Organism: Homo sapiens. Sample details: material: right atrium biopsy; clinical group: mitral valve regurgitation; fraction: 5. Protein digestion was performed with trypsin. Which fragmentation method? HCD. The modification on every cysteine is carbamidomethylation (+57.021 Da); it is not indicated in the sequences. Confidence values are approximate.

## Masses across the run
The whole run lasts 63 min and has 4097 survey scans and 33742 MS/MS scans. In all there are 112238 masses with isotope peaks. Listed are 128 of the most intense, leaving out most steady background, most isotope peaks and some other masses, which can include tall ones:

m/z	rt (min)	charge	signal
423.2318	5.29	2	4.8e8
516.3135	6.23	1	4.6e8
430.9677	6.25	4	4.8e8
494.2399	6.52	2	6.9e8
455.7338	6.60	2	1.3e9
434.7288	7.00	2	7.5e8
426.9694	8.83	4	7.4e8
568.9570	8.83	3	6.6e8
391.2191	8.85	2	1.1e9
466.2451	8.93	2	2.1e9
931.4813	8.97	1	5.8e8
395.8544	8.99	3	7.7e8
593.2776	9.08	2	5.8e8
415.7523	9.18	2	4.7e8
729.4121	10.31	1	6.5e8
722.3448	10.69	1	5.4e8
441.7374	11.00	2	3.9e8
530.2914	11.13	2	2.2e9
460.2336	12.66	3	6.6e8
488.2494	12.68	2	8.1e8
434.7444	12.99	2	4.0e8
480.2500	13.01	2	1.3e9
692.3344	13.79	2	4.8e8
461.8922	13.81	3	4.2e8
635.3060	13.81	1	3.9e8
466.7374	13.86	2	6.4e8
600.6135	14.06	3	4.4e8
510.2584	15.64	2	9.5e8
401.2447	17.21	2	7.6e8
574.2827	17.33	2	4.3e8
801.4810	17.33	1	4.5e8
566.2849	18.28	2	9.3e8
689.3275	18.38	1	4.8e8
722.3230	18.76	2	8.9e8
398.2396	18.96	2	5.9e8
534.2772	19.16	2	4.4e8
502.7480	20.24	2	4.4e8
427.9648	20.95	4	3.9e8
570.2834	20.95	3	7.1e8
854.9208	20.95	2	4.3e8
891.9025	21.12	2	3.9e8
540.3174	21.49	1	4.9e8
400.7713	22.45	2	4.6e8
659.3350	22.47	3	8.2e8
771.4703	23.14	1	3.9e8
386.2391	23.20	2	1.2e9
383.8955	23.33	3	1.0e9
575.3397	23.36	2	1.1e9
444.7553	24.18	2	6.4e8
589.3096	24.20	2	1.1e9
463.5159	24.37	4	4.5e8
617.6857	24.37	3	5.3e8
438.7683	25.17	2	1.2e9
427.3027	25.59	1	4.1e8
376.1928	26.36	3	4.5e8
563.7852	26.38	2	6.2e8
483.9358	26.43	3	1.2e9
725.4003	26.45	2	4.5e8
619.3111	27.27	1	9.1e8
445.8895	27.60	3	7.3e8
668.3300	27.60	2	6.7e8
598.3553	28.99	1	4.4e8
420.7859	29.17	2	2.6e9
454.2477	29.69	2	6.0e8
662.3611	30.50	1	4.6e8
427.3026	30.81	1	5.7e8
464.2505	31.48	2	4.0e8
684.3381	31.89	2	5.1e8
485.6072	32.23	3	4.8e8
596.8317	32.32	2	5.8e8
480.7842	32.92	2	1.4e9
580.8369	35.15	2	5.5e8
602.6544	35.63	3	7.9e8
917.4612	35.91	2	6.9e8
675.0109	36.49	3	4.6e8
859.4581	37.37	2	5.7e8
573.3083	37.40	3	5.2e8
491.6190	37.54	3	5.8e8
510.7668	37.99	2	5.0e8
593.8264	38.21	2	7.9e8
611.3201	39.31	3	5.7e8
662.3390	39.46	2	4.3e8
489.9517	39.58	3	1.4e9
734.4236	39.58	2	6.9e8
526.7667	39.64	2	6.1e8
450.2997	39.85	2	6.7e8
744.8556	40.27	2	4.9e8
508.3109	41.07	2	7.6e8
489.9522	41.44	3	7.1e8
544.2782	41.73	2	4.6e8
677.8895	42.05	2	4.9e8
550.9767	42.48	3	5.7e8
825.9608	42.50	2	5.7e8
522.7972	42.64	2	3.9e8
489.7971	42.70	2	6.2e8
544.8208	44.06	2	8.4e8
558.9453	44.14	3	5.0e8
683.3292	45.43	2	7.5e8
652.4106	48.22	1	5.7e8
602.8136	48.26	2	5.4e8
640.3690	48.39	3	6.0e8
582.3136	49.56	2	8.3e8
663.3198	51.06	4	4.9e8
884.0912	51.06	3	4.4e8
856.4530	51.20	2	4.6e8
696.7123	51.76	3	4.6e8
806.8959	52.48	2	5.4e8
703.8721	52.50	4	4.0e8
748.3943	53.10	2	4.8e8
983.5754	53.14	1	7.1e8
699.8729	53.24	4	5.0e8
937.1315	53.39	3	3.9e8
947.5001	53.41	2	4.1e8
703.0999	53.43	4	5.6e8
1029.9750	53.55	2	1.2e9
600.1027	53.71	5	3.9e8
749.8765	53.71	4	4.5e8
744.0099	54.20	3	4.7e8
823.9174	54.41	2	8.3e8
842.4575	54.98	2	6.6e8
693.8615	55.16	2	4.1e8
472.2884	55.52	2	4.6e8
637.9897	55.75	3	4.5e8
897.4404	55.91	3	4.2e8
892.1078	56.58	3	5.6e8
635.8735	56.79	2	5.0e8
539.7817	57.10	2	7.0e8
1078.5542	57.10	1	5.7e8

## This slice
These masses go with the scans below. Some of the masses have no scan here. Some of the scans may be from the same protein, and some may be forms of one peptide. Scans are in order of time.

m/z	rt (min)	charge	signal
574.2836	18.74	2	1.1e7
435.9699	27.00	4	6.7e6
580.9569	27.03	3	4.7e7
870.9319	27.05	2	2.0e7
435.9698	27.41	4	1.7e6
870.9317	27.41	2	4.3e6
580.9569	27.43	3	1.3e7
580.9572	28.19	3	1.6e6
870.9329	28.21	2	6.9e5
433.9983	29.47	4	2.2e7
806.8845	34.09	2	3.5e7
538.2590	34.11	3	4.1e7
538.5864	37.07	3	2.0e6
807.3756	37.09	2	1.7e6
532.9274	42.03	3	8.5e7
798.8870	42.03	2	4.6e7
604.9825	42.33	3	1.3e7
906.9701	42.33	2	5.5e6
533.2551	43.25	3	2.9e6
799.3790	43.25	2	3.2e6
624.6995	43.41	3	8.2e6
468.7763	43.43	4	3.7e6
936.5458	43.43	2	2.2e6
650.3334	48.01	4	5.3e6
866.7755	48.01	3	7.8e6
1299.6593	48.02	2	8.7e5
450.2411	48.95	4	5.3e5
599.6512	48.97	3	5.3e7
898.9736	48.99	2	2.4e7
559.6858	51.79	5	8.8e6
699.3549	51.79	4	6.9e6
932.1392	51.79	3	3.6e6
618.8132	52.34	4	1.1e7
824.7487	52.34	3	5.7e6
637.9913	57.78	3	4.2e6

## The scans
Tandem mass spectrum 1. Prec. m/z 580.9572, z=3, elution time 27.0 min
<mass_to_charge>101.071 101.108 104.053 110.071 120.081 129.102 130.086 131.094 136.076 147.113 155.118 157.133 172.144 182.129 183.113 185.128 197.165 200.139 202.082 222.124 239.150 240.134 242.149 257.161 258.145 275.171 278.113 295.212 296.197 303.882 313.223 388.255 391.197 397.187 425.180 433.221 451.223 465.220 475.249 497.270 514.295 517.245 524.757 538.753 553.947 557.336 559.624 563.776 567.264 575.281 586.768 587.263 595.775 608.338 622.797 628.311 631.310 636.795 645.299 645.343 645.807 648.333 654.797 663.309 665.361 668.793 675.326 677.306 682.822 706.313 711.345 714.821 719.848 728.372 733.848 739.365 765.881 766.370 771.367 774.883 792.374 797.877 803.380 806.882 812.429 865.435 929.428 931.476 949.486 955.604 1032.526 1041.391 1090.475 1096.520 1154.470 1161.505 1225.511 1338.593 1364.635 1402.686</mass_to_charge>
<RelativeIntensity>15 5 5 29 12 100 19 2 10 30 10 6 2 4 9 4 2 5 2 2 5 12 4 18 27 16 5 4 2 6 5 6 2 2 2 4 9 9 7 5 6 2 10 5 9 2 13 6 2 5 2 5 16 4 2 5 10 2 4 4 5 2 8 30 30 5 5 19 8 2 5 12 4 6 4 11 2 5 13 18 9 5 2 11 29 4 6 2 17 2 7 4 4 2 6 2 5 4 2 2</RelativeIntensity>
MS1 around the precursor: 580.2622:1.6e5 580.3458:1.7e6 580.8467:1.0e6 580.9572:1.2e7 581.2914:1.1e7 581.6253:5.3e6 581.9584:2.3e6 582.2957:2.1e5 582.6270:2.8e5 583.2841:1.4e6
Peptide: KALSNMM[Oxidation]HFGGYIQK (confidence 0.99)
Labelled peaks: imm Q = 101.07 | a1+ = 101.11 | imm M = 104.05 | imm H = 110.07 | imm F = 120.08 | y1-H2O+ = 129.10 | y1-NH3+ = 130.09 | imm Y = 136.08 | y1+ = 147.11 | internal-AL-CO = 157.13 | a2+ = 172.14 | b2-H2O+ = 182.13 | b2-NH3+ = 183.11 | internal-AL = 185.13 | b2+ = 200.14 | internal-SN = 202.08 | internal-IQ = 242.15 | y2-H2O+ = 257.16 | y2-NH3+ = 258.15 | y2+ = 275.17 | internal-GGY = 278.11 | b3-H2O+ = 295.21 | b3-NH3+ = 296.20 | b3+ = 313.22 | y3+ = 388.26 | internal-GGYI = 391.20 | internal-FGGY = 425.18 | b8++ = 465.22 | y8++ = 475.25 | b5-NH3+ = 497.27 | b5+ = 514.30 | b9++ = 538.75 | parent-CH4SO+++ = 559.62 | b10++ = 567.26 | parent-NH3+++ = 575.28 | b11-H2O++ = 586.77 | b11-NH3++ = 587.26 | b11++ = 595.78 | y5+ = 608.34 | b6-NH3+ = 628.31 | b6+ = 645.34 | y6-NH3+ = 648.33 | y6+ = 665.36 | b12-NH3++ = 668.79 | b12++ = 677.31 | y12-CH4SO++ = 682.82 | y12-NH3++ = 706.31 | y12++ = 714.82 | b7-CH4SO+ = 728.37 | b13++ = 733.85 | y13-CH4SO++ = 739.37 | y13++ = 771.37 | y14-CH4SO++ = 774.88 | b7+ = 792.37 | b14++ = 797.88 | y14++ = 806.88 | y7+ = 812.43 | b8-CH4SO+ = 865.44 | b8+ = 929.43 | y8+ = 949.49 | y9-CH4SO+ = 1032.53 | y9+ = 1096.52 | y12-CH4SO+ = 1364.64 | b13-CH4SO+ = 1402.69

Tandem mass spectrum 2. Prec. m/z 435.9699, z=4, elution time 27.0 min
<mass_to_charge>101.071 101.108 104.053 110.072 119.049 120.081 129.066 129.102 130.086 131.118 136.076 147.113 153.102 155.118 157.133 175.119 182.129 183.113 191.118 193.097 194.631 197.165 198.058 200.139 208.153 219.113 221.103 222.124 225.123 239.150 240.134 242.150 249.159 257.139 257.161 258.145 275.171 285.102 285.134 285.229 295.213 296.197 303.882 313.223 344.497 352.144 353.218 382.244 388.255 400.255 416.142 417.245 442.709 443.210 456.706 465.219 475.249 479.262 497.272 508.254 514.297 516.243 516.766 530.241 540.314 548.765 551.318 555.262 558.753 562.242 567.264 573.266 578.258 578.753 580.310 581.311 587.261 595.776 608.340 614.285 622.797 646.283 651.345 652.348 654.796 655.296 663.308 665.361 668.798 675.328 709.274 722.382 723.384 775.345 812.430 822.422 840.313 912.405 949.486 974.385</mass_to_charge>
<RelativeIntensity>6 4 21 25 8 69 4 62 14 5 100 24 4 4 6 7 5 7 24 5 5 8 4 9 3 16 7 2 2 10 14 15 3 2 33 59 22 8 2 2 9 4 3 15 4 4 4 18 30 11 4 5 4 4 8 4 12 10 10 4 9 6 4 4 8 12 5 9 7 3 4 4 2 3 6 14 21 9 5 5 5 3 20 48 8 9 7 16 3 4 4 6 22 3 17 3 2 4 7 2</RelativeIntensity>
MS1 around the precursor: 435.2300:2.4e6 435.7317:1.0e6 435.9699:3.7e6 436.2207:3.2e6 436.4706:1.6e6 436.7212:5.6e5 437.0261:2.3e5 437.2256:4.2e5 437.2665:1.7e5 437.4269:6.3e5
The same neutral mass as scan 1, at another charge and at about the same time. Shared peaks include scan 1's y1+, y2+, y3+, y5+, y6+, y7+, y8+ and y8++.
Peptide: KALSNMM[Oxidation]HFGGYIQK (confidence 0.95)
Labelled peaks: imm Q = 101.07 | a1+ = 101.11 | imm M = 104.05 | imm H = 110.07 | imm F = 120.08 | y1-H2O+ = 129.10 | y1-NH3+ = 130.09 | imm Y = 136.08 | y1+ = 147.11 | b2-H2O+ = 182.13 | b2-NH3+ = 183.11 | y3++ = 194.63 | b2+ = 200.14 | internal-IQ = 242.15 | internal-HF-CO = 257.14 | y2-H2O+ = 257.16 | y2-NH3+ = 258.15 | y2+ = 275.17 | internal-M[Oxidation]H = 285.10 | internal-HF = 285.13 | a3+ = 285.23 | b3-H2O+ = 295.21 | b3-NH3+ = 296.20 | b3+ = 313.22 | b4-H2O+ = 382.24 | y3+ = 388.26 | b4+ = 400.26 | internal-MM[Oxidation]H = 416.14 | b8-NH3++ = 456.71 | b8++ = 465.22 | y8++ = 475.25 | b5-NH3+ = 497.27 | b5+ = 514.30 | y9-CH4SO++ = 516.77 | b9-NH3++ = 530.24 | y9++ = 548.77 | y4+ = 551.32 | b10-NH3++ = 558.75 | b10++ = 567.26 | b11-NH3++ = 587.26 | b11++ = 595.78 | y5+ = 608.34 | y10++ = 614.29 | y6+ = 665.36 | b12-NH3++ = 668.80 | b7-NH3+ = 775.35 | y7+ = 812.43 | b8-NH3+ = 912.41 | y8+ = 949.49

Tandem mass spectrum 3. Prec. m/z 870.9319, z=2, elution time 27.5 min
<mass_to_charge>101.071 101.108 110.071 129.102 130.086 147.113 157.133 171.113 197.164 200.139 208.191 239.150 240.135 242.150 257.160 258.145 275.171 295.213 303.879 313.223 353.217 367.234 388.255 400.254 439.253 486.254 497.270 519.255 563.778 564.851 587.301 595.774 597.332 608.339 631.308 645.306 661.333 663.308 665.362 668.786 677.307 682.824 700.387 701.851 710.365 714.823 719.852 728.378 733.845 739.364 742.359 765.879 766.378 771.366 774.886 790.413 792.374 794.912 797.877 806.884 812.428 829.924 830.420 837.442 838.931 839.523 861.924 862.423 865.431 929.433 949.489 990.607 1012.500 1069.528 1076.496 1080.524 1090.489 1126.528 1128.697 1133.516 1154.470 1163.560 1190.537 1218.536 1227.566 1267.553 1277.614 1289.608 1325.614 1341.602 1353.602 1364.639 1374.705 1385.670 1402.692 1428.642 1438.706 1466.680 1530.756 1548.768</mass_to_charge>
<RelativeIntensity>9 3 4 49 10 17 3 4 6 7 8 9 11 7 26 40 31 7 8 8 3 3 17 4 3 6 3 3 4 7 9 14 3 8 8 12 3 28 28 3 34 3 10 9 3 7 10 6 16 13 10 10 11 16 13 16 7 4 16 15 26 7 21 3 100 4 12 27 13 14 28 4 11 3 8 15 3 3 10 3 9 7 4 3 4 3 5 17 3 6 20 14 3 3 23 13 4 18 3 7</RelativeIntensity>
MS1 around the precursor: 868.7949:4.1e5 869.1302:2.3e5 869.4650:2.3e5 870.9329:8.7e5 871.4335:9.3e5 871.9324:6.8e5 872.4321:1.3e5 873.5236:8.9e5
The same neutral mass as scan 1, at another charge. A modification may sit on another residue here, which would move the fragments between the two sites. The peaks in common include that scan's y3+, y5+, y6+, y7+, y8+, y12++, y13++ and y14++.
Peptide: KALSNM[Oxidation]MHFGGYIQK (confidence 0.99)
Labelled peaks: imm Q = 101.07 | a1+ = 101.11 | imm H = 110.07 | y1-H2O+ = 129.10 | y1-NH3+ = 130.09 | y1+ = 147.11 | b2+ = 200.14 | internal-IQ = 242.15 | y2-H2O+ = 257.16 | y2-NH3+ = 258.15 | y2+ = 275.17 | b3-H2O+ = 295.21 | b3+ = 313.22 | y3+ = 388.26 | b4+ = 400.25 | b5-NH3+ = 497.27 | b11++ = 595.77 | b6-CH4SO+ = 597.33 | y5+ = 608.34 | b6+ = 661.33 | y6+ = 665.36 | b12++ = 677.31 | y12-CH4SO++ = 682.82 | y12++ = 714.82 | b7-CH4SO+ = 728.38 | b13++ = 733.85 | y13-CH4SO++ = 739.36 | y13++ = 771.37 | y14-CH4SO++ = 774.89 | b7+ = 792.37 | b14++ = 797.88 | y14++ = 806.88 | y7+ = 812.43 | parent-CH4SO++ = 838.93 | parent-H2O++ = 861.92 | parent-NH3++ = 862.42 | b8-CH4SO+ = 865.43 | b8+ = 929.43 | y8+ = 949.49 | b9-CH4SO+ = 1012.50 | b10-CH4SO+ = 1069.53 | b9+ = 1076.50 | y9+ = 1080.52 | b10+ = 1133.52 | y10-CH4SO+ = 1163.56 | b11+ = 1190.54 | y10+ = 1227.57 | y11-CH4SO+ = 1277.61 | b12-CH4SO+ = 1289.61 | a12+ = 1325.61 | y11+ = 1341.60 | b12+ = 1353.60 | y12-CH4SO+ = 1364.64 | b13-CH4SO+ = 1402.69 | y12+ = 1428.64 | b13+ = 1466.68 | b14-CH4SO+ = 1530.76 | y14-CH4SO+ = 1548.77

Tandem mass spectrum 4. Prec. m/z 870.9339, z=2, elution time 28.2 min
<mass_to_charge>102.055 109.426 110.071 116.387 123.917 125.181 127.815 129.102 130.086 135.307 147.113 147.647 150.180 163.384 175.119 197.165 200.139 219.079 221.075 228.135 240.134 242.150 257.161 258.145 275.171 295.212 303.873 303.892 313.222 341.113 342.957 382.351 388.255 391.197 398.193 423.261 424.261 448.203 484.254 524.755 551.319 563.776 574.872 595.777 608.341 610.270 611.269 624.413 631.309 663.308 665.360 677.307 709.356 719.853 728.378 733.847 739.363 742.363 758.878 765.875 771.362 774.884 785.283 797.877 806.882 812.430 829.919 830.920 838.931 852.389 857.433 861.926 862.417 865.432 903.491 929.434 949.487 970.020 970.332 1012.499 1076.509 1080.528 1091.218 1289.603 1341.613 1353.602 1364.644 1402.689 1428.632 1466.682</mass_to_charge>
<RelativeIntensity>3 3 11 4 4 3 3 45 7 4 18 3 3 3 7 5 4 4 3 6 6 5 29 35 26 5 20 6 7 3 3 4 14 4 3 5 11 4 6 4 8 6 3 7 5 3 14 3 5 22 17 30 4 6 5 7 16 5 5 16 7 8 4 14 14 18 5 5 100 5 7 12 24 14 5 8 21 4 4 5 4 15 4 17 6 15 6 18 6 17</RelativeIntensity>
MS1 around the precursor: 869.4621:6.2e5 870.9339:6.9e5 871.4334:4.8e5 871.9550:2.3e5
Same neutral mass as scan 2, in a different charge state. A modification may sit on another residue here, which would move the fragments between the two sites. The peaks in common include scan 2's y1+, y2+, y3+, y4+, y5+, y6+, y7+ and y8+.
Peptide: KALSNM[Oxidation]MHFGGYIQK (confidence 0.95)
Labelled peaks: imm H = 110.07 | y1-H2O+ = 129.10 | y1-NH3+ = 130.09 | y1+ = 147.11 | b2+ = 200.14 | internal-IQ = 242.15 | y2-H2O+ = 257.16 | y2-NH3+ = 258.15 | y2+ = 275.17 | b3-H2O+ = 295.21 | b3+ = 313.22 | y3+ = 388.26 | internal-GGYI = 391.20 | y4+ = 551.32 | b11++ = 595.78 | y5+ = 608.34 | y6+ = 665.36 | b12++ = 677.31 | b7-CH4SO+ = 728.38 | b13++ = 733.85 | y13-CH4SO++ = 739.36 | y13++ = 771.36 | y14-CH4SO++ = 774.88 | b14++ = 797.88 | y14++ = 806.88 | y7+ = 812.43 | parent-CH4SO++ = 838.93 | parent-H2O++ = 861.93 | parent-NH3++ = 862.42 | b8-CH4SO+ = 865.43 | b8+ = 929.43 | y8+ = 949.49 | b9-CH4SO+ = 1012.50 | b9+ = 1076.51 | y9+ = 1080.53 | b12-CH4SO+ = 1289.60 | y11+ = 1341.61 | b12+ = 1353.60 | y12-CH4SO+ = 1364.64 | b13-CH4SO+ = 1402.69 | y12+ = 1428.63 | b13+ = 1466.68

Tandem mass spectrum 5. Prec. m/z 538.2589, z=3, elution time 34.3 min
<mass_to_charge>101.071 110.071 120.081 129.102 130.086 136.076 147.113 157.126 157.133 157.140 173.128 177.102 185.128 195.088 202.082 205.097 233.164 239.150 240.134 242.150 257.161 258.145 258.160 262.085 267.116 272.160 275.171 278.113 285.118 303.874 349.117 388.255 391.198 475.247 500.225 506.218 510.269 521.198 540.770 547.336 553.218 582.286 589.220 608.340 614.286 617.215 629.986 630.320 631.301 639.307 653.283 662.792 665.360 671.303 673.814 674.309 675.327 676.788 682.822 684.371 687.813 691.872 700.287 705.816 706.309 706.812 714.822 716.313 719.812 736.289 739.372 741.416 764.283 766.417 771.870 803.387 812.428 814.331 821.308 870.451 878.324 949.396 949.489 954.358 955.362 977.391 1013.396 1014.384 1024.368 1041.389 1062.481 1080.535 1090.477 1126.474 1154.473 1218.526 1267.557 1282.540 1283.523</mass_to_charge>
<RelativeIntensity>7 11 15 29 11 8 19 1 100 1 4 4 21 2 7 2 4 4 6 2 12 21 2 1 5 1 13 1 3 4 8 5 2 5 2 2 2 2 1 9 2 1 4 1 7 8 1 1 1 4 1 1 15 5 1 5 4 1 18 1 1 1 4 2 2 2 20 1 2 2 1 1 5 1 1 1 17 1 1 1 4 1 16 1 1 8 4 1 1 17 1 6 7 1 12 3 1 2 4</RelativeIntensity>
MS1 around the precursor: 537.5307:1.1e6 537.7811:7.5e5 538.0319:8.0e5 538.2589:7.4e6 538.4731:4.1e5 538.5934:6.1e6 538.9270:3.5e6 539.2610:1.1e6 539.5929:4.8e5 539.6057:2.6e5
Compared with scan 3, the neutral mass is about 128.09 Da lighter. The peaks in common include scan 3's y2+, y3+, y5+, y6+, y7+, y8+, y9+ and y12++. Moved by the same mass: scan 3's b3+ to 185.13 (b2+ here), b4+ to 272.16 (b3+ here).
Peptide: ALSNM[Oxidation]MHFGGYIQK (confidence 0.95)
Labelled peaks: imm Q = 101.07 | imm H = 110.07 | imm F = 120.08 | y1-H2O+ = 129.10 | y1-NH3+ = 130.09 | imm Y = 136.08 | y1+ = 147.11 | a2+ = 157.13 | internal-FG-CO = 177.10 | b2+ = 185.13 | internal-SN = 202.08 | internal-FG = 205.10 | internal-IQ = 242.15 | y2-H2O+ = 257.16 | y2-NH3+ = 258.15 | internal-NM[Oxidation] = 262.09 | b3+ = 272.16 | y2+ = 275.17 | internal-GGY = 278.11 | internal-SNM[Oxidation] = 349.12 | y3+ = 388.26 | internal-GGYI = 391.20 | y8++ = 475.25 | y9++ = 540.77 | y10-CH4SO++ = 582.29 | y5+ = 608.34 | y10++ = 614.29 | y11-CH4SO++ = 639.31 | y11-NH3++ = 662.79 | y6+ = 665.36 | y11++ = 671.30 | y12-CH4SO++ = 682.82 | y12-H2O++ = 705.82 | y12-NH3++ = 706.31 | y12-NH3++ 13C = 706.81 | y12++ = 714.82 | y7+ = 812.43 | y8+ = 949.49 | y9+ = 1080.54

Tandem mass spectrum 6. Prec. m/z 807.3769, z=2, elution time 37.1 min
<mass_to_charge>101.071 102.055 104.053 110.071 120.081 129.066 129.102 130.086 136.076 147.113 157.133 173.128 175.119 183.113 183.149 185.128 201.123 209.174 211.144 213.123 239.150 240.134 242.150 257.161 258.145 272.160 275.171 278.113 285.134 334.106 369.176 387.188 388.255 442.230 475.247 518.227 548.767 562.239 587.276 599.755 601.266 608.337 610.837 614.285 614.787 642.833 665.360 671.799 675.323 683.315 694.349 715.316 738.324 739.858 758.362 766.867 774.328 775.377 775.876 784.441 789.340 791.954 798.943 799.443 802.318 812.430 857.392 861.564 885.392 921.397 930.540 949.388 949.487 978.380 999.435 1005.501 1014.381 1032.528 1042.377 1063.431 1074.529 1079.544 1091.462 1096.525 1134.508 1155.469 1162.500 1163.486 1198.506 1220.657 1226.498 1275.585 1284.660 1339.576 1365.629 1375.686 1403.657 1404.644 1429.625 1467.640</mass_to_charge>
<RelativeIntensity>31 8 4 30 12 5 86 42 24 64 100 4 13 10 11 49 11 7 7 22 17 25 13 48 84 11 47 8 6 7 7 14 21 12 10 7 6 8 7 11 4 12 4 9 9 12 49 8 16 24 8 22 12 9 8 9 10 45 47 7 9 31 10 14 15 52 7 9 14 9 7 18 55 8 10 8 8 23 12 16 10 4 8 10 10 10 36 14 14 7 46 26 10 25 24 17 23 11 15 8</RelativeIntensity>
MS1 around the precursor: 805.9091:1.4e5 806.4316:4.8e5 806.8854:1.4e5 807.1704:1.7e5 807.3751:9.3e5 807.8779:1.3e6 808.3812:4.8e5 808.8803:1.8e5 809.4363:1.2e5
Against scan 5, this peptide measures about 0.98 Da heavier. The peaks in common include that scan's y2+, y3+, y5+, y6+, y7+, y8+, y8++ and y10++. Moved by the same mass, divided by the ion's charge: that scan's y11++ to 671.80, y12++ to 715.32.
Peptide: ALSN[Deamidated]MM[Oxidation]HFGGYIQK (confidence 0.98)
Labelled peaks: imm Q = 101.07 | imm M = 104.05 | imm H = 110.07 | imm F = 120.08 | y1-H2O+ = 129.10 | y1-NH3+ = 130.09 | imm Y = 136.08 | y1+ = 147.11 | a2+ = 157.13 | internal-LS-CO = 173.13 | internal-LS-H2O = 183.11 | b2+ = 185.13 | internal-LS = 201.12 | internal-IQ = 242.15 | y2-H2O+ = 257.16 | y2-NH3+ = 258.15 | b3+ = 272.16 | y2+ = 275.17 | internal-GGY = 278.11 | internal-HF = 285.13 | internal-SN[Deamidated]M = 334.11 | b4-H2O+ = 369.18 | b4+ = 387.19 | y3+ = 388.26 | y8++ = 475.25 | b5+ = 518.23 | y9++ = 548.77 | b6-CH4SO+ = 601.27 | y5+ = 608.34 | y10++ = 614.29 | y10++ 13C = 614.79 | y6+ = 665.36 | y11++ = 671.80 | y12-CH4SO++ = 683.32 | y12++ = 715.32 | b7-CH4SO+ = 738.32 | a7+ = 774.33 | parent-CH4SO++ = 775.38 | parent-CH4SO++ 13C = 775.88 | b7+ = 802.32 | y7+ = 812.43 | b8-CH4SO+ = 885.39 | a8+ = 921.40 | b8+ = 949.39 | y8+ = 949.49 | b10-CH4SO+ = 999.44 | y9-CH4SO+ = 1032.53 | b10+ = 1063.43 | y9+ = 1096.53 | b11-CH4SO+ = 1162.50 | a11+ = 1198.51 | b11+ = 1226.50 | b12-CH4SO+ = 1275.59 | b12+ = 1339.58 | y12-CH4SO+ = 1365.63 | y12+ = 1429.63 | b13+ = 1467.64

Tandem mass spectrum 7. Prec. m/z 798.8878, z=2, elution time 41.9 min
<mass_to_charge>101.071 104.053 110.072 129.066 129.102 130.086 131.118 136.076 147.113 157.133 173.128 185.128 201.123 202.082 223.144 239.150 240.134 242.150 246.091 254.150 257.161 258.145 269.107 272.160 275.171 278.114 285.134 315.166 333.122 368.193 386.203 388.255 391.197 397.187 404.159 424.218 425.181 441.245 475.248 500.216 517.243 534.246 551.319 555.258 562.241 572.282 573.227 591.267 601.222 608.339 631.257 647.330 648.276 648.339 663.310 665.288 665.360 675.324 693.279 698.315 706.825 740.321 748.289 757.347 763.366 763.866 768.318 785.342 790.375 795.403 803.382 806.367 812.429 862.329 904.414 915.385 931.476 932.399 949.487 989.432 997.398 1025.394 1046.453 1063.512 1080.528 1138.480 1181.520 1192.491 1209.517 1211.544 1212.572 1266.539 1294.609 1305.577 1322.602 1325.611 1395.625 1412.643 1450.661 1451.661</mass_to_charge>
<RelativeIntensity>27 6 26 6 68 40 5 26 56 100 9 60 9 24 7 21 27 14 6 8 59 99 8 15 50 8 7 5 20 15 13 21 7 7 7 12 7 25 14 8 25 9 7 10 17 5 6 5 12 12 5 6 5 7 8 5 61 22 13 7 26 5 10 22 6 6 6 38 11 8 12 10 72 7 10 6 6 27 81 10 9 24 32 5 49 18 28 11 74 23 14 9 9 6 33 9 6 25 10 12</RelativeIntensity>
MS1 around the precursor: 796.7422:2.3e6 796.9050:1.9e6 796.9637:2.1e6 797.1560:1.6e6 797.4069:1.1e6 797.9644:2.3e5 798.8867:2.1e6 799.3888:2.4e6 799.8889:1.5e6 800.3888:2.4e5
Compared with scan 5, the neutral mass is about 15.99 Da lighter. Recurring here: scan 5's y2+, y3+, y5+, y6+, y7+, y8+, y8++ and y9+. Shifted by that mass, divided by the ion's charge: that scan's y11++ to 663.31, y12++ to 706.83.
Peptide: ALSNMMHFGGYIQK (confidence 0.99)
Labelled peaks: imm Q = 101.07 | imm M = 104.05 | imm H = 110.07 | y1-H2O+ = 129.10 | y1-NH3+ = 130.09 | imm Y = 136.08 | y1+ = 147.11 | a2+ = 157.13 | internal-LS-CO = 173.13 | b2+ = 185.13 | internal-LS = 201.12 | internal-SN = 202.08 | internal-IQ = 242.15 | internal-NM = 246.09 | b3-H2O+ = 254.15 | y2-H2O+ = 257.16 | y2-NH3+ = 258.15 | internal-MH = 269.11 | b3+ = 272.16 | y2+ = 275.17 | internal-GGY = 278.11 | internal-HF = 285.13 | internal-LSN = 315.17 | internal-SNM = 333.12 | b4-H2O+ = 368.19 | b4+ = 386.20 | y3+ = 388.26 | internal-GGYI = 391.20 | internal-FGGY = 425.18 | y8++ = 475.25 | b5-NH3+ = 500.22 | b5+ = 517.24 | y4+ = 551.32 | y5+ = 608.34 | b6-NH3+ = 631.26 | y6-NH3+ = 648.34 | y11++ = 663.31 | y6+ = 665.36 | y12-NH3++ = 698.32 | y12++ = 706.83 | a7+ = 757.35 | y13++ = 763.37 | y13++ 13C = 763.87 | b7-NH3+ = 768.32 | b7+ = 785.34 | parent-NH3++ = 790.38 | y7-NH3+ = 795.40 | y7+ = 812.43 | b8-NH3+ = 915.39 | y8+ = 949.49 | b9+ = 989.43 | b10+ = 1046.45 | y9+ = 1080.53 | a11+ = 1181.52 | b11-NH3+ = 1192.49 | b11+ = 1209.52 | a12+ = 1294.61 | b12-NH3+ = 1305.58 | b12+ = 1322.60 | y11+ = 1325.61 | y12-NH3+ = 1395.63 | y12+ = 1412.64 | b13+ = 1450.66 | b13+ 13C = 1451.66

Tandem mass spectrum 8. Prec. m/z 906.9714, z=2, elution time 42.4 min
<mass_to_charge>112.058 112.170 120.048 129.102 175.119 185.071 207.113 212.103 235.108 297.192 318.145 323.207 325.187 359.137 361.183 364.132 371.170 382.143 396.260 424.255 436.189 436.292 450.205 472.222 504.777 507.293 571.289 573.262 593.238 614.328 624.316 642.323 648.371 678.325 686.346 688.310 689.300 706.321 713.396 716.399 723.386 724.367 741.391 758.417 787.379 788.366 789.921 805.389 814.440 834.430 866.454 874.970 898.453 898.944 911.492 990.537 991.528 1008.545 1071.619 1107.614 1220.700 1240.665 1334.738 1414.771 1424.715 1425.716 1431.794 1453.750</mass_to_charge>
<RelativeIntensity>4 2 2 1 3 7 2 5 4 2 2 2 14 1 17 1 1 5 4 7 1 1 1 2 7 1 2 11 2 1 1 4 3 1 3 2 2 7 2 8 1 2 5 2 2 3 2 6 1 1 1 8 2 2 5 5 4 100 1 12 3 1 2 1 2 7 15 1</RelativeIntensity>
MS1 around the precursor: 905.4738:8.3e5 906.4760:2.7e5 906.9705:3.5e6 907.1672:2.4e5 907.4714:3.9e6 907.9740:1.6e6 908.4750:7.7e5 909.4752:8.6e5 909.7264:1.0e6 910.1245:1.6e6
Peptide: SFM[Oxidation]PNLVPPKIPDGER (confidence 0.99)
Labelled peaks: y1+ = 175.12 | a2+ = 207.11 | internal-PN = 212.10 | b2+ = 235.11 | b3-CH4SO+ = 318.15 | internal-PPK = 323.21 | internal-PNL = 325.19 | internal-M[Oxidation]PN = 359.14 | y3+ = 361.18 | b3-H2O+ = 364.13 | b3+ = 382.14 | internal-PNLV = 424.26 | internal-PPKI = 436.29 | internal-M[Oxidation]PNL = 472.22 | y9++ = 504.78 | y5+ = 573.26 | b5+ = 593.24 | b6-CH4SO+ = 642.32 | internal-PPKIPD = 648.37 | a6+ = 678.33 | y6+ = 686.35 | b6-H2O+ = 688.31 | b6-NH3+ = 689.30 | b6+ = 706.32 | y13++ = 716.40 | b7-CH4SO+ = 741.39 | b7-H2O+ = 787.38 | b7-NH3+ = 788.37 | y14++ = 789.92 | b7+ = 805.39 | y7+ = 814.44 | parent-CH4SO++ = 874.97 | parent-NH3++ = 898.45 | y8+ = 911.49 | y9-H2O+ = 990.54 | y9-NH3+ = 991.53 | y9+ = 1008.55 | y10+ = 1107.61 | y11+ = 1220.70 | b11+ = 1240.67 | y12+ = 1334.74 | y13-NH3+ = 1414.77 | y13+ = 1431.79

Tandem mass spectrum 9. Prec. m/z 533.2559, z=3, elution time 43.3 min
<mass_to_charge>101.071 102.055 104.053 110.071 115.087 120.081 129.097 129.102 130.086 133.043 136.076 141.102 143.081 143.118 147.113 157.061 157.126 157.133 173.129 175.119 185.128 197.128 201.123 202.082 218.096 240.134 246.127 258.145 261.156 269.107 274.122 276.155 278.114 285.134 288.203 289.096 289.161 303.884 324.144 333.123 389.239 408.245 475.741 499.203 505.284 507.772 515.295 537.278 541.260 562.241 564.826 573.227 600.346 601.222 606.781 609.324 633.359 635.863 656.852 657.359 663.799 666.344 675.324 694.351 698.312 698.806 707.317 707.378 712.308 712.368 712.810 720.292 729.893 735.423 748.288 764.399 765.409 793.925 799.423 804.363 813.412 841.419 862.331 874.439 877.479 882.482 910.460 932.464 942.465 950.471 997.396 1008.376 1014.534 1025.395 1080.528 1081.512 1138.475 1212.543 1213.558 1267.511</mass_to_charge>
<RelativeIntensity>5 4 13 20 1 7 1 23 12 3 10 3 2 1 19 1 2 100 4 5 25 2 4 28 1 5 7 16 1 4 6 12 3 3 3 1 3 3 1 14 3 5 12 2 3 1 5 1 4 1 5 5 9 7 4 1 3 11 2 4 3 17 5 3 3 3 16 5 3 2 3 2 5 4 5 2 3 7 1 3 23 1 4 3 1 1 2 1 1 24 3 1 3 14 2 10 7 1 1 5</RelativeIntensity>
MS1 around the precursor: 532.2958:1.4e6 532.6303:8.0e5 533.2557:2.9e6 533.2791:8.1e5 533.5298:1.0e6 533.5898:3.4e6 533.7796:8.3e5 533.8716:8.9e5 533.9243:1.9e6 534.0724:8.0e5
Against scan 7, this peptide measures about 0.98 Da heavier. Shared peaks include that scan's b2+ and y1+. Moved by the same mass: that scan's y2+ to 276.16, y3+ to 389.24, y5+ to 609.32, y6+ to 666.34, y7+ to 813.41.
Peptide: ALSNMMHFGGYIQ[Deamidated]K (confidence 0.99)
Labelled peaks: imm M = 104.05 | imm H = 110.07 | imm F = 120.08 | y1-H2O+ = 129.10 | y1-NH3+ = 130.09 | imm Y = 136.08 | y1+ = 147.11 | a2+ = 157.13 | internal-LS-CO = 173.13 | b2+ = 185.13 | internal-LS = 201.12 | internal-SN = 202.08 | y2-H2O+ = 258.15 | internal-MH = 269.11 | y2+ = 276.16 | internal-GGY = 278.11 | internal-HF = 285.13 | internal-SNM = 333.12 | y3+ = 389.24 | y8++ = 475.74 | y9++ = 541.26 | y10++ = 606.78 | y5+ = 609.32 | y11++ = 663.80 | y6+ = 666.34 | y12-H2O++ = 698.31 | y12-NH3++ = 698.81 | y12++ = 707.32 | y7+ = 813.41 | y8+ = 950.47 | y9+ = 1081.51 | y10+ = 1212.54

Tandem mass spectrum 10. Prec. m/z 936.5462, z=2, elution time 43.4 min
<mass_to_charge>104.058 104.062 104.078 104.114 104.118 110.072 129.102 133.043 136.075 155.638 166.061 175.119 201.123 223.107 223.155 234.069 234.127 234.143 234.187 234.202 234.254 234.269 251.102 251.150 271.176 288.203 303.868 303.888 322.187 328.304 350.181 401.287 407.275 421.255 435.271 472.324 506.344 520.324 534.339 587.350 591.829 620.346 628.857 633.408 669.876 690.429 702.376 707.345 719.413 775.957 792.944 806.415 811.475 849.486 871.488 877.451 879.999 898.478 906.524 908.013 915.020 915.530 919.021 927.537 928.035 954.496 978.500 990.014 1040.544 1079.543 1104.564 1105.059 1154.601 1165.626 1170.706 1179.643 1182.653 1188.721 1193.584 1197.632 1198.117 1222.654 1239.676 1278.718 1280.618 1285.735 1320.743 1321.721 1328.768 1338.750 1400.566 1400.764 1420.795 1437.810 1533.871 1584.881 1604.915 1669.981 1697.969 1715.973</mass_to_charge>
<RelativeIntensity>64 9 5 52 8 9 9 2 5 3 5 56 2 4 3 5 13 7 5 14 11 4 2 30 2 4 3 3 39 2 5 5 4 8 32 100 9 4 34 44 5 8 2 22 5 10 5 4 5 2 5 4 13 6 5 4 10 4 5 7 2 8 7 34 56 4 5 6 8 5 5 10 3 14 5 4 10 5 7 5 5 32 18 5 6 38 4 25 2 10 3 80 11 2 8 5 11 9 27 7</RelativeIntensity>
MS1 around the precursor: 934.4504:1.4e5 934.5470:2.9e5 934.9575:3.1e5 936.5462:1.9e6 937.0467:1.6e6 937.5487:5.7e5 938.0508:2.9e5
Peptide: LHALVVGPGLGRDDALLR (confidence 0.99)
Labelled peaks: imm H = 110.07 | y1+ = 175.12 | a2+ = 223.16 | b2+ = 251.15 | y2-NH3+ = 271.18 | y2+ = 288.20 | b3+ = 322.19 | y3+ = 401.29 | a4+ = 407.28 | internal-HALV = 421.26 | b4+ = 435.27 | y4+ = 472.32 | a5+ = 506.34 | b5+ = 534.34 | y5+ = 587.35 | y11++ = 591.83 | y12++ = 620.35 | b6+ = 633.41 | y13++ = 669.88 | b7+ = 690.43 | y6+ = 702.38 | y14++ = 719.41 | y15++ = 775.96 | b16++ = 792.94 | y16++ = 811.48 | b17++ = 849.49 | y17-NH3++ = 871.49 | y17++ = 880.00 | y8-NH3+ = 898.48 | parent-H2O++ = 927.54 | parent-NH3++ = 928.04 | y11-NH3+ = 1165.63 | b12+ = 1170.71 | y11+ = 1182.65 | y12-NH3+ = 1222.65 | y12+ = 1239.68 | b13+ = 1285.74 | y13-H2O+ = 1320.74 | y13-NH3+ = 1321.72 | y13+ = 1338.75 | b14+ = 1400.76 | y14-NH3+ = 1420.80 | y14+ = 1437.81 | y15-NH3+ = 1533.87 | b16+ = 1584.88 | y16-NH3+ = 1604.92 | a17+ = 1669.98 | b17+ = 1697.97

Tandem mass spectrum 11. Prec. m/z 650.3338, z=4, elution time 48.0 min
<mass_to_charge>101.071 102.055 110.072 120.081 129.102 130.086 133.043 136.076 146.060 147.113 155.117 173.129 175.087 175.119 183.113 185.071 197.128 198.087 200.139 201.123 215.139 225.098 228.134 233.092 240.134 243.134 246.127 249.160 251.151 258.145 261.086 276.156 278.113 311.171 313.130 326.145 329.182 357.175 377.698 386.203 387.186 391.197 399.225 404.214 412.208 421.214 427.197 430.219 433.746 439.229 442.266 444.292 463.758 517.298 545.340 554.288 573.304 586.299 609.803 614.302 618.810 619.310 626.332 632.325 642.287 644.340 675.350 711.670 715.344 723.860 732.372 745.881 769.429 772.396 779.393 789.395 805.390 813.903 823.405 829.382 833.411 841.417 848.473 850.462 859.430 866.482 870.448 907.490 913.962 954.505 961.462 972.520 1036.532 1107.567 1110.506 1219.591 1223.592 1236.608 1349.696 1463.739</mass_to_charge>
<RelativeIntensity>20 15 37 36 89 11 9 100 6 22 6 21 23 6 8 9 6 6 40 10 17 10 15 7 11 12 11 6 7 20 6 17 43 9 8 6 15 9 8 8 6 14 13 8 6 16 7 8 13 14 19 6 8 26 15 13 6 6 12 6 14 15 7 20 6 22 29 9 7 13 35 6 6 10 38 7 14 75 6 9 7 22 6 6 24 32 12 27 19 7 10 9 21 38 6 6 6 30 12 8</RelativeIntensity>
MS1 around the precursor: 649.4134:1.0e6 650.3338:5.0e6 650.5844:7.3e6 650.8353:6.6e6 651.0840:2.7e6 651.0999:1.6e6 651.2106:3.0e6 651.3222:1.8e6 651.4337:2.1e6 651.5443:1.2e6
Peptide: AKELW[Oxidation]QSIYNLEAEKFDLQEK (confidence 0.90)
Labelled peaks: imm Q = 101.07 | imm E = 102.06 | imm F = 120.08 | y1-H2O+ = 129.10 | y1-NH3+ = 130.09 | imm Y = 136.08 | y1+ = 147.11 | internal-SI-CO = 173.13 | b2-NH3+ = 183.11 | b2+ = 200.14 | internal-SI = 201.12 | internal-EL-CO = 215.14 | internal-NL = 228.13 | internal-EL = 243.13 | y2-H2O+ = 258.15 | y2+ = 276.16 | internal-YN = 278.11 | b3-H2O+ = 311.17 | b3+ = 329.18 | internal-NLE = 357.18 | b6-H2O++ = 377.70 | y3-H2O+ = 386.20 | y3-NH3+ = 387.19 | internal-IYN = 391.20 | y3+ = 404.21 | b7-H2O++ = 421.21 | b7++ = 430.22 | b4+ = 442.27 | y4+ = 517.30 | y9++ = 554.29 | internal-KELW[Oxidation] = 573.30 | y10-H2O++ = 609.80 | y10++ = 618.81 | y10++ 13C = 619.31 | b5-H2O+ = 626.33 | y5+ = 632.33 | b5+ = 644.34 | y11++ = 675.35 | y12-NH3++ = 723.86 | y12++ = 732.37 | b6+ = 772.40 | y6+ = 779.39 | y13-NH3++ = 805.39 | y13++ = 813.90 | b7-H2O+ = 841.42 | b7+ = 859.43 | y14++ = 870.45 | y7+ = 907.49 | y15++ = 913.96 | b8-H2O+ = 954.51 | b8+ = 972.52 | y8+ = 1036.53 | y9+ = 1107.57 | y10-NH3+ = 1219.59 | y10+ = 1236.61 | y11+ = 1349.70 | y12+ = 1463.74

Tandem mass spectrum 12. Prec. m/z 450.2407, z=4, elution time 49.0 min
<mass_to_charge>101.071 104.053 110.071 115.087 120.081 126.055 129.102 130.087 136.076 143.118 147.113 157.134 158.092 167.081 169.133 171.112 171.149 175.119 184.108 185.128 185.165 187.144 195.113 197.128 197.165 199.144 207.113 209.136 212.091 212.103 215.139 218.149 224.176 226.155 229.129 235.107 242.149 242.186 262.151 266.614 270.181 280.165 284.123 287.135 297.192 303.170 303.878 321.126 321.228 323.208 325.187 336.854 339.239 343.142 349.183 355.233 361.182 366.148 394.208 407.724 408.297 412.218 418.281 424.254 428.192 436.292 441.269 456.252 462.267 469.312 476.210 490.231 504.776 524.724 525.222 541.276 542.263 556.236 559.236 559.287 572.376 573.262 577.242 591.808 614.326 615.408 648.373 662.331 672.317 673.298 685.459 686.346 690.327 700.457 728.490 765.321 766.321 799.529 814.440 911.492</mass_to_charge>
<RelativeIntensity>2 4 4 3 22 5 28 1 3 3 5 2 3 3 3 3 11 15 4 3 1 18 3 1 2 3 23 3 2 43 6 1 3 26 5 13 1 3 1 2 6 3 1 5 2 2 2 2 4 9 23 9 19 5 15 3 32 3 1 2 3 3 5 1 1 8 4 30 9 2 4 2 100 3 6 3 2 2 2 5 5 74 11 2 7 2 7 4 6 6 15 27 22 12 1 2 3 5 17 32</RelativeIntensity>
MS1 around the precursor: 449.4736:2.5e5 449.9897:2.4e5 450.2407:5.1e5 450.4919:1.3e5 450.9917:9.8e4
Peptide: SFMPNLVPPKIPDGER at M+1 (confidence 0.99)
Labelled peaks: imm M = 104.05 | imm F = 120.08 | y1-NH3+ = 158.09 | internal-VP-CO = 169.13 | y1+ = 175.12 | internal-PN-CO = 184.11 | internal-PP = 195.11 | internal-VP = 197.13 | a2+ = 207.11 | internal-PN = 212.10 | internal-PK = 226.16 | b2+ = 235.11 | internal-KI = 242.19 | y5++ = 287.14 | internal-PPK = 323.21 | internal-PNL = 325.19 | y9+++ = 336.85 | internal-PKI = 339.24 | internal-MPN = 343.14 | y3+ = 361.18 | b3+ = 366.15 | y7++ = 407.72 | internal-PNLV = 424.25 | internal-PPKI = 436.29 | y8++ = 456.25 | y4+ = 476.21 | y9++ = 504.78 | y5-NH3+ = 556.24 | b5-H2O+ = 559.24 | y5+ = 573.26 | b5+ = 577.24 | internal-PPKIPD = 648.37 | a6+ = 662.33 | b6-H2O+ = 672.32 | b6-NH3+ = 673.30 | y6+ = 686.35 | b6+ = 690.33 | y7+ = 814.44 | y8+ = 911.49

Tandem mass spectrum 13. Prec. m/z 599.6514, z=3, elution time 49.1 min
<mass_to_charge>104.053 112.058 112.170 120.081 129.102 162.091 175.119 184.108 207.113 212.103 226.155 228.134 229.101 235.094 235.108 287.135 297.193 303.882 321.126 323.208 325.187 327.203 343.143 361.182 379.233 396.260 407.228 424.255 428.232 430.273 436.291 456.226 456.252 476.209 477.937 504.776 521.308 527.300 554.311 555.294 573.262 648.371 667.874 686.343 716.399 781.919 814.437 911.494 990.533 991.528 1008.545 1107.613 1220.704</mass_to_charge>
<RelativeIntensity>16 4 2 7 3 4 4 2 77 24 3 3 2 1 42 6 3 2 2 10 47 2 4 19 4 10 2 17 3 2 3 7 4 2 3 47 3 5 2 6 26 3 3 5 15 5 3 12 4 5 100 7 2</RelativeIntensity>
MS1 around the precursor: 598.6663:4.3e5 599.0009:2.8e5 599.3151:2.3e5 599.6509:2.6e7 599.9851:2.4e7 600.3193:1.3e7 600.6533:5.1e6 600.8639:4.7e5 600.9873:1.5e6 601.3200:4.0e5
Against scan 8, the neutral mass is about 16.00 Da lighter. Shared peaks include that scan's y6+, y7+, y8+, y9+, y9++, y10+, y11+ and y13++. Moved by the same mass, divided by the ion's charge: scan 8's y14++ to 781.92.
Peptide: SFMPNLVPPKIPDGER (confidence 0.99)
Labelled peaks: imm M = 104.05 | imm F = 120.08 | y1+ = 175.12 | internal-PN-CO = 184.11 | a2+ = 207.11 | internal-PN = 212.10 | internal-PK = 226.16 | internal-NL = 228.13 | internal-MP = 229.10 | b2+ = 235.11 | y5++ = 287.14 | internal-PPK = 323.21 | internal-PNL = 325.19 | internal-NLV = 327.20 | internal-MPN = 343.14 | y3+ = 361.18 | internal-PNLV = 424.26 | internal-PPKI = 436.29 | internal-MPNL = 456.23 | y8++ = 456.25 | y4+ = 476.21 | y13+++ = 477.94 | y9++ = 504.78 | internal-PNLVP = 521.31 | y10++ = 554.31 | y5+ = 573.26 | internal-PPKIPD = 648.37 | y12++ = 667.87 | y6+ = 686.34 | y13++ = 716.40 | y14++ = 781.92 | y7+ = 814.44 | y8+ = 911.49 | y9-H2O+ = 990.53 | y9-NH3+ = 991.53 | y9+ = 1008.55 | y10+ = 1107.61 | y11+ = 1220.70

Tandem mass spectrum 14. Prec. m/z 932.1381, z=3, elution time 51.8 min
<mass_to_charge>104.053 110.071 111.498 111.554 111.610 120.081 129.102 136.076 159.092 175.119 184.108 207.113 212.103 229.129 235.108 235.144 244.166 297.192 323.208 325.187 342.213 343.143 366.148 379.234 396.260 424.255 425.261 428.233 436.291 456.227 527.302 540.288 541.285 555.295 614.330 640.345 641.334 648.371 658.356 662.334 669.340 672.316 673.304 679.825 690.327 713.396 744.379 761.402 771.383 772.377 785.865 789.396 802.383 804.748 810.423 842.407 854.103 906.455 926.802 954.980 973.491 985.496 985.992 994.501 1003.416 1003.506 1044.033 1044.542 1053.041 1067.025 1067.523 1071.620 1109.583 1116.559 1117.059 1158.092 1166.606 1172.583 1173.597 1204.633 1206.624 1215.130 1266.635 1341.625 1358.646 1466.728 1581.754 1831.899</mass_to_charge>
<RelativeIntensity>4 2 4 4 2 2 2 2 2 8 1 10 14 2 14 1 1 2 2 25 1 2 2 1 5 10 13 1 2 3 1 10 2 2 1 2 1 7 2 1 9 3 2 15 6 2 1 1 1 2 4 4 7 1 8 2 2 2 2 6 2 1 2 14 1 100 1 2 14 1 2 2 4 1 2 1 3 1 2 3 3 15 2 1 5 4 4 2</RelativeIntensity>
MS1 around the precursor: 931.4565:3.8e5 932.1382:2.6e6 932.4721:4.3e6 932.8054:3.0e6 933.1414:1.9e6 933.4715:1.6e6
Compared with scan 13, this peptide measures about 997.46 Da heavier. Recurring here: that scan's b2+ and y1+. Moved by the same mass, divided by the ion's charge: that scan's y3+ to 1358.65 (y11+ here), y5++ to 785.87 (y13++ here), y8++ to 954.98 (y16++ here), y9++ to 1003.51 (y17++ here), y10++ to 1053.04 (y18++ here).
Peptide: SFMPNLVPPKIPDGERVDFDDIHR (confidence 0.99)
Labelled peaks: imm M = 104.05 | imm H = 110.07 | imm F = 120.08 | y1+ = 175.12 | internal-PN-CO = 184.11 | a2+ = 207.11 | internal-PN = 212.10 | b2+ = 235.11 | internal-PPK = 323.21 | internal-PNL = 325.19 | internal-MPN = 343.14 | b3+ = 366.15 | internal-PNLV = 424.26 | y3+ = 425.26 | internal-PPKI = 436.29 | internal-MPNL = 456.23 | y4+ = 540.29 | internal-PPKIPD = 648.37 | a6+ = 662.33 | b6-H2O+ = 672.32 | b6-NH3+ = 673.30 | y11++ = 679.83 | b6+ = 690.33 | a7+ = 761.40 | b7-H2O+ = 771.38 | b7-NH3+ = 772.38 | y13++ = 785.87 | b7+ = 789.40 | y6+ = 802.38 | y21+++ = 810.42 | y14++ = 842.41 | y22+++ = 854.10 | y15++ = 906.46 | y16++ = 954.98 | y17-H2O++ = 994.50 | y17++ = 1003.51 | y18-H2O++ = 1044.03 | y18-H2O++ 13C = 1044.54 | y18++ = 1053.04 | y19++ = 1109.58 | y20-NH3++ = 1158.09 | y20++ = 1166.61 | y9+ = 1172.58 | y21-NH3++ = 1206.62 | y21++ = 1215.13 | y11-NH3+ = 1341.63 | y11+ = 1358.65

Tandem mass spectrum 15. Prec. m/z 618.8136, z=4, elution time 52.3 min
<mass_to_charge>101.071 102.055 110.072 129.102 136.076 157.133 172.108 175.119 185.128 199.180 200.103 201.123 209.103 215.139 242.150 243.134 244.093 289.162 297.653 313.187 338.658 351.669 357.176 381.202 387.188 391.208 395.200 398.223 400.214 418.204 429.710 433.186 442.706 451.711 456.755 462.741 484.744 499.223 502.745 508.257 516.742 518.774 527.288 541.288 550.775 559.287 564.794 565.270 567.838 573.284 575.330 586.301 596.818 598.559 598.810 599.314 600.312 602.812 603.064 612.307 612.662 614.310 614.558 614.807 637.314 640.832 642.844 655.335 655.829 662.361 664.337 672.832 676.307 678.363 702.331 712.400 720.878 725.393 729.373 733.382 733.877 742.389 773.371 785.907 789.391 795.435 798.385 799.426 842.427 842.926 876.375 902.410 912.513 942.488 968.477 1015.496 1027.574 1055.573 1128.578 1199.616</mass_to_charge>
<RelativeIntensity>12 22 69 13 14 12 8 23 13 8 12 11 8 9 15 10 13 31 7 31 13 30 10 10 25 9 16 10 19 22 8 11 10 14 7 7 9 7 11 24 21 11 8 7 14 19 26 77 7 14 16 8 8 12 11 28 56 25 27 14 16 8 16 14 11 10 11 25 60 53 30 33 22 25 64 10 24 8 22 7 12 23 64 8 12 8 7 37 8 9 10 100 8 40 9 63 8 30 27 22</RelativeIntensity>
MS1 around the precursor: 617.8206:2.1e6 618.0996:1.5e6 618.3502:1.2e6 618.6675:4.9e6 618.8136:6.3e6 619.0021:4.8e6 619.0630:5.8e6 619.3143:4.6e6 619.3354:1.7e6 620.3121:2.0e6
Peptide: RM[Oxidation]EKDLNELQALIEAHFENR (confidence 0.99)
Labelled peaks: imm Q = 101.07 | imm E = 102.06 | imm H = 110.07 | internal-AL-CO = 157.13 | internal-QA-CO = 172.11 | y1+ = 175.12 | internal-AL = 185.13 | internal-QA = 200.10 | internal-AH = 209.10 | internal-EL-CO = 215.14 | internal-LQ = 242.15 | internal-EL = 243.13 | internal-NE = 244.09 | y2+ = 289.16 | internal-LQA = 313.19 | b5++ = 338.66 | y5++ = 351.67 | internal-LNE = 357.18 | y6++ = 387.19 | b6++ = 395.20 | y3+ = 418.20 | b3+ = 433.19 | y7-H2O++ = 442.71 | y7++ = 451.71 | y8++ = 508.26 | b8++ = 516.74 | y9++ = 564.79 | y4+ = 565.27 | b9++ = 573.28 | y10++ = 600.31 | parent-CH4SO++++ = 602.81 | parent-CH4SO++++ 13C = 603.06 | b5-CH4SO+ = 612.31 | parent-H2O++++ = 614.31 | parent-NH3++++ = 614.56 | parent-NH3++++ 13C = 614.81 | b10++ = 637.31 | y11-H2O++ = 655.34 | y11-NH3++ = 655.83 | y11++ = 664.34 | b11++ = 672.83 | b5+ = 676.31 | y5+ = 702.33 | y12++ = 720.88 | b6-CH4SO+ = 725.39 | b12++ = 729.37 | y6+ = 773.37 | b6+ = 789.39 | y14++ = 842.43 | y14++ 13C = 842.93 | y7+ = 902.41 | b8-CH4SO+ = 968.48 | y8+ = 1015.50 | y9+ = 1128.58 | y10+ = 1199.62
Probable co-eluting peptide: RLDVDITELHSWITR/3 at m/z 618.67, with y4+ = 575.33 | b5+ = 599.31 | y5+ = 662.36 | b6+ = 712.40 | y6+ = 799.43 | b8+ = 942.49 | b9+ = 1055.57

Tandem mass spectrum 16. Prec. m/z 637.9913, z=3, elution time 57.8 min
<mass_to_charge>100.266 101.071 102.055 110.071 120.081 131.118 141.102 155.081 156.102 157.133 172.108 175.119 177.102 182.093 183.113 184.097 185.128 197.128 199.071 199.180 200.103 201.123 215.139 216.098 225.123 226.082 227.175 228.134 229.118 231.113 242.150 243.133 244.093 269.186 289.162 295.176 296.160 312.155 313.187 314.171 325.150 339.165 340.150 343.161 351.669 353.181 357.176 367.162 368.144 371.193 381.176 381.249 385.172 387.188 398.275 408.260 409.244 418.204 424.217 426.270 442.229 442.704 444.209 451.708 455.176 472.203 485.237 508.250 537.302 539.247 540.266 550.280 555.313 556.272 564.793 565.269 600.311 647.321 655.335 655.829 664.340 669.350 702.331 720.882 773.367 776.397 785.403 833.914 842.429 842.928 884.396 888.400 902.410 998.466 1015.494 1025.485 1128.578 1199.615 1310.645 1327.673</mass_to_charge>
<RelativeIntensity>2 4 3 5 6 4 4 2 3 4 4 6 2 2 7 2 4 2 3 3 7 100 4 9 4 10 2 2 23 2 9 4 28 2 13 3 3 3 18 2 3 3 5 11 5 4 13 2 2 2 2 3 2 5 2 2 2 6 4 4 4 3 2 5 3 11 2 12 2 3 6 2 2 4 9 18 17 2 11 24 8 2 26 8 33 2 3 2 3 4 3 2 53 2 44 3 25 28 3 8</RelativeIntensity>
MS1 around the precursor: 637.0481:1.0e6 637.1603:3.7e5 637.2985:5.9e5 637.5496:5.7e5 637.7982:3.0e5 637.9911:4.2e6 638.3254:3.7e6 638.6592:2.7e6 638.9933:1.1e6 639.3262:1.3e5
Against scan 15, the neutral mass is about 560.27 Da lighter. Shared peaks include scan 15's y8++, y9+, y9++, y10+, y10++, y11++, y12++ and y14++. Shifted by that mass: that scan's b6+ to 229.12 (b2+ here).
Peptide: DLNELQALIEAHFENR (confidence 0.99)
Labelled peaks: imm Q = 101.07 | imm E = 102.06 | imm H = 110.07 | imm F = 120.08 | internal-AL-CO = 157.13 | internal-QA-CO = 172.11 | y1+ = 175.12 | internal-AL = 185.13 | internal-LI-CO = 199.18 | internal-QA = 200.10 | a2+ = 201.12 | internal-EL-CO = 215.14 | internal-NE-CO = 216.10 | internal-EL-H2O = 225.12 | internal-NE-H2O = 226.08 | internal-LI = 227.18 | internal-LN = 228.13 | b2+ = 229.12 | internal-LQ = 242.15 | internal-EL = 243.13 | internal-NE = 244.09 | y2+ = 289.16 | internal-IEA-H2O = 296.16 | internal-LQA = 313.19 | internal-IEA = 314.17 | b3-H2O+ = 325.15 | internal-LNE-H2O = 339.17 | b3+ = 343.16 | y5++ = 351.67 | internal-ELQ-H2O = 353.18 | internal-LNE = 357.18 | internal-ELQ = 371.19 | y6++ = 387.19 | y3+ = 418.20 | internal-LQAL = 426.27 | internal-ELQA = 442.23 | y7-H2O++ = 442.70 | a4+ = 444.21 | y7++ = 451.71 | b4-NH3+ = 455.18 | b4+ = 472.20 | internal-NELQ = 485.24 | y8++ = 508.25 | y9++ = 564.79 | y4+ = 565.27 | y10++ = 600.31 | y11-H2O++ = 655.34 | y11-NH3++ = 655.83 | y11++ = 664.34 | y5+ = 702.33 | y12++ = 720.88 | y6+ = 773.37 | y13-H2O++ = 776.40 | y13++ = 785.40 | y14-NH3++ = 833.91 | y14++ = 842.43 | y14++ 13C = 842.93 | y7-H2O+ = 884.40 | y7+ = 902.41 | y8-NH3+ = 998.47 | y8+ = 1015.49 | y9+ = 1128.58 | y10+ = 1199.62 | y11-NH3+ = 1310.65 | y11+ = 1327.67

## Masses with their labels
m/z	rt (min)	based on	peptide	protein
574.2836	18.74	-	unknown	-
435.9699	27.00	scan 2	KALSNMM[Oxidation]HFGGYIQK	TNNT2
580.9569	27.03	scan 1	KALSNMM[Oxidation]HFGGYIQK	TNNT2
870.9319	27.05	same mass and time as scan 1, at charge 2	KALSNMM[Oxidation]HFGGYIQK	TNNT2
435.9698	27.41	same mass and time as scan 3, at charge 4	KALSNM[Oxidation]MHFGGYIQK	TNNT2
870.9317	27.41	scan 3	KALSNM[Oxidation]MHFGGYIQK	TNNT2
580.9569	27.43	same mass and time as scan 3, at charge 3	KALSNM[Oxidation]MHFGGYIQK	TNNT2
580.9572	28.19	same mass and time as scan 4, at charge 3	KALSNM[Oxidation]MHFGGYIQK	TNNT2
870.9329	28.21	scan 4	KALSNM[Oxidation]MHFGGYIQK	TNNT2
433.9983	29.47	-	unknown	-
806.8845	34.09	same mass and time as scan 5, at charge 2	ALSNM[Oxidation]MHFGGYIQK	TNNT2
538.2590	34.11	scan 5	ALSNM[Oxidation]MHFGGYIQK	TNNT2
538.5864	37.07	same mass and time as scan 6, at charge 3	ALSN[Deamidated]MM[Oxidation]HFGGYIQK	TNNT2
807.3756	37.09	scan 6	ALSN[Deamidated]MM[Oxidation]HFGGYIQK	TNNT2
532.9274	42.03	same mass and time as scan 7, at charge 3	ALSNMMHFGGYIQK	TNNT2
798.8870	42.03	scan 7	ALSNMMHFGGYIQK	TNNT2
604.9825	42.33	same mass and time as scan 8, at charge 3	SFM[Oxidation]PNLVPPKIPDGER	TNNT2
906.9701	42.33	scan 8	SFM[Oxidation]PNLVPPKIPDGER	TNNT2
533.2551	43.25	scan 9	ALSNMMHFGGYIQ[Deamidated]K	TNNT2
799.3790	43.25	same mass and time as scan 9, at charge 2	ALSNMMHFGGYIQ[Deamidated]K	TNNT2
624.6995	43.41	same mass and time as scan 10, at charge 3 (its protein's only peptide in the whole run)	LHALVVGPGLGRDDALLR	NAXD (rests on one peptide)
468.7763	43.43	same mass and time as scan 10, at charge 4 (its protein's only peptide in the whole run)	LHALVVGPGLGRDDALLR	NAXD (rests on one peptide)
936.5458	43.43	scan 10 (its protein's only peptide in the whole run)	LHALVVGPGLGRDDALLR	NAXD (rests on one peptide)
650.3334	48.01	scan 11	AKELW[Oxidation]QSIYNLEAEKFDLQEK	TNNT2
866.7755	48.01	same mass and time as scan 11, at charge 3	AKELW[Oxidation]QSIYNLEAEKFDLQEK	TNNT2
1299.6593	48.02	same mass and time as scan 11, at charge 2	AKELW[Oxidation]QSIYNLEAEKFDLQEK	TNNT2
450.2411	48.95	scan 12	SFMPNLVPPKIPDGER at M+1	TNNT2
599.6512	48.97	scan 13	SFMPNLVPPKIPDGER	TNNT2
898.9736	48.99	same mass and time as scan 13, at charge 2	SFMPNLVPPKIPDGER	TNNT2
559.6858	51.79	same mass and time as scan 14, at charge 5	SFMPNLVPPKIPDGERVDFDDIHR	TNNT2
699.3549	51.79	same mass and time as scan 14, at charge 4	SFMPNLVPPKIPDGERVDFDDIHR	TNNT2
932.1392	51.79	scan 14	SFMPNLVPPKIPDGERVDFDDIHR	TNNT2
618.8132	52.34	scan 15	RM[Oxidation]EKDLNELQALIEAHFENR	TNNT2
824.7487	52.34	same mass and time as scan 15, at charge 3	RM[Oxidation]EKDLNELQALIEAHFENR	TNNT2
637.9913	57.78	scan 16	DLNELQALIEAHFENR	TNNT2

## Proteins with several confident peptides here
- Scans 1, 2, 3, 4, 5, 6, 7, 8, 9, 11, 12, 13, 14, 15 and 16: 7 peptides of Troponin T, cardiac muscle (TNNT2, P45379). These scans cover residues 79-102, 104-123, 186-200 and 243-263 of its 298 residues.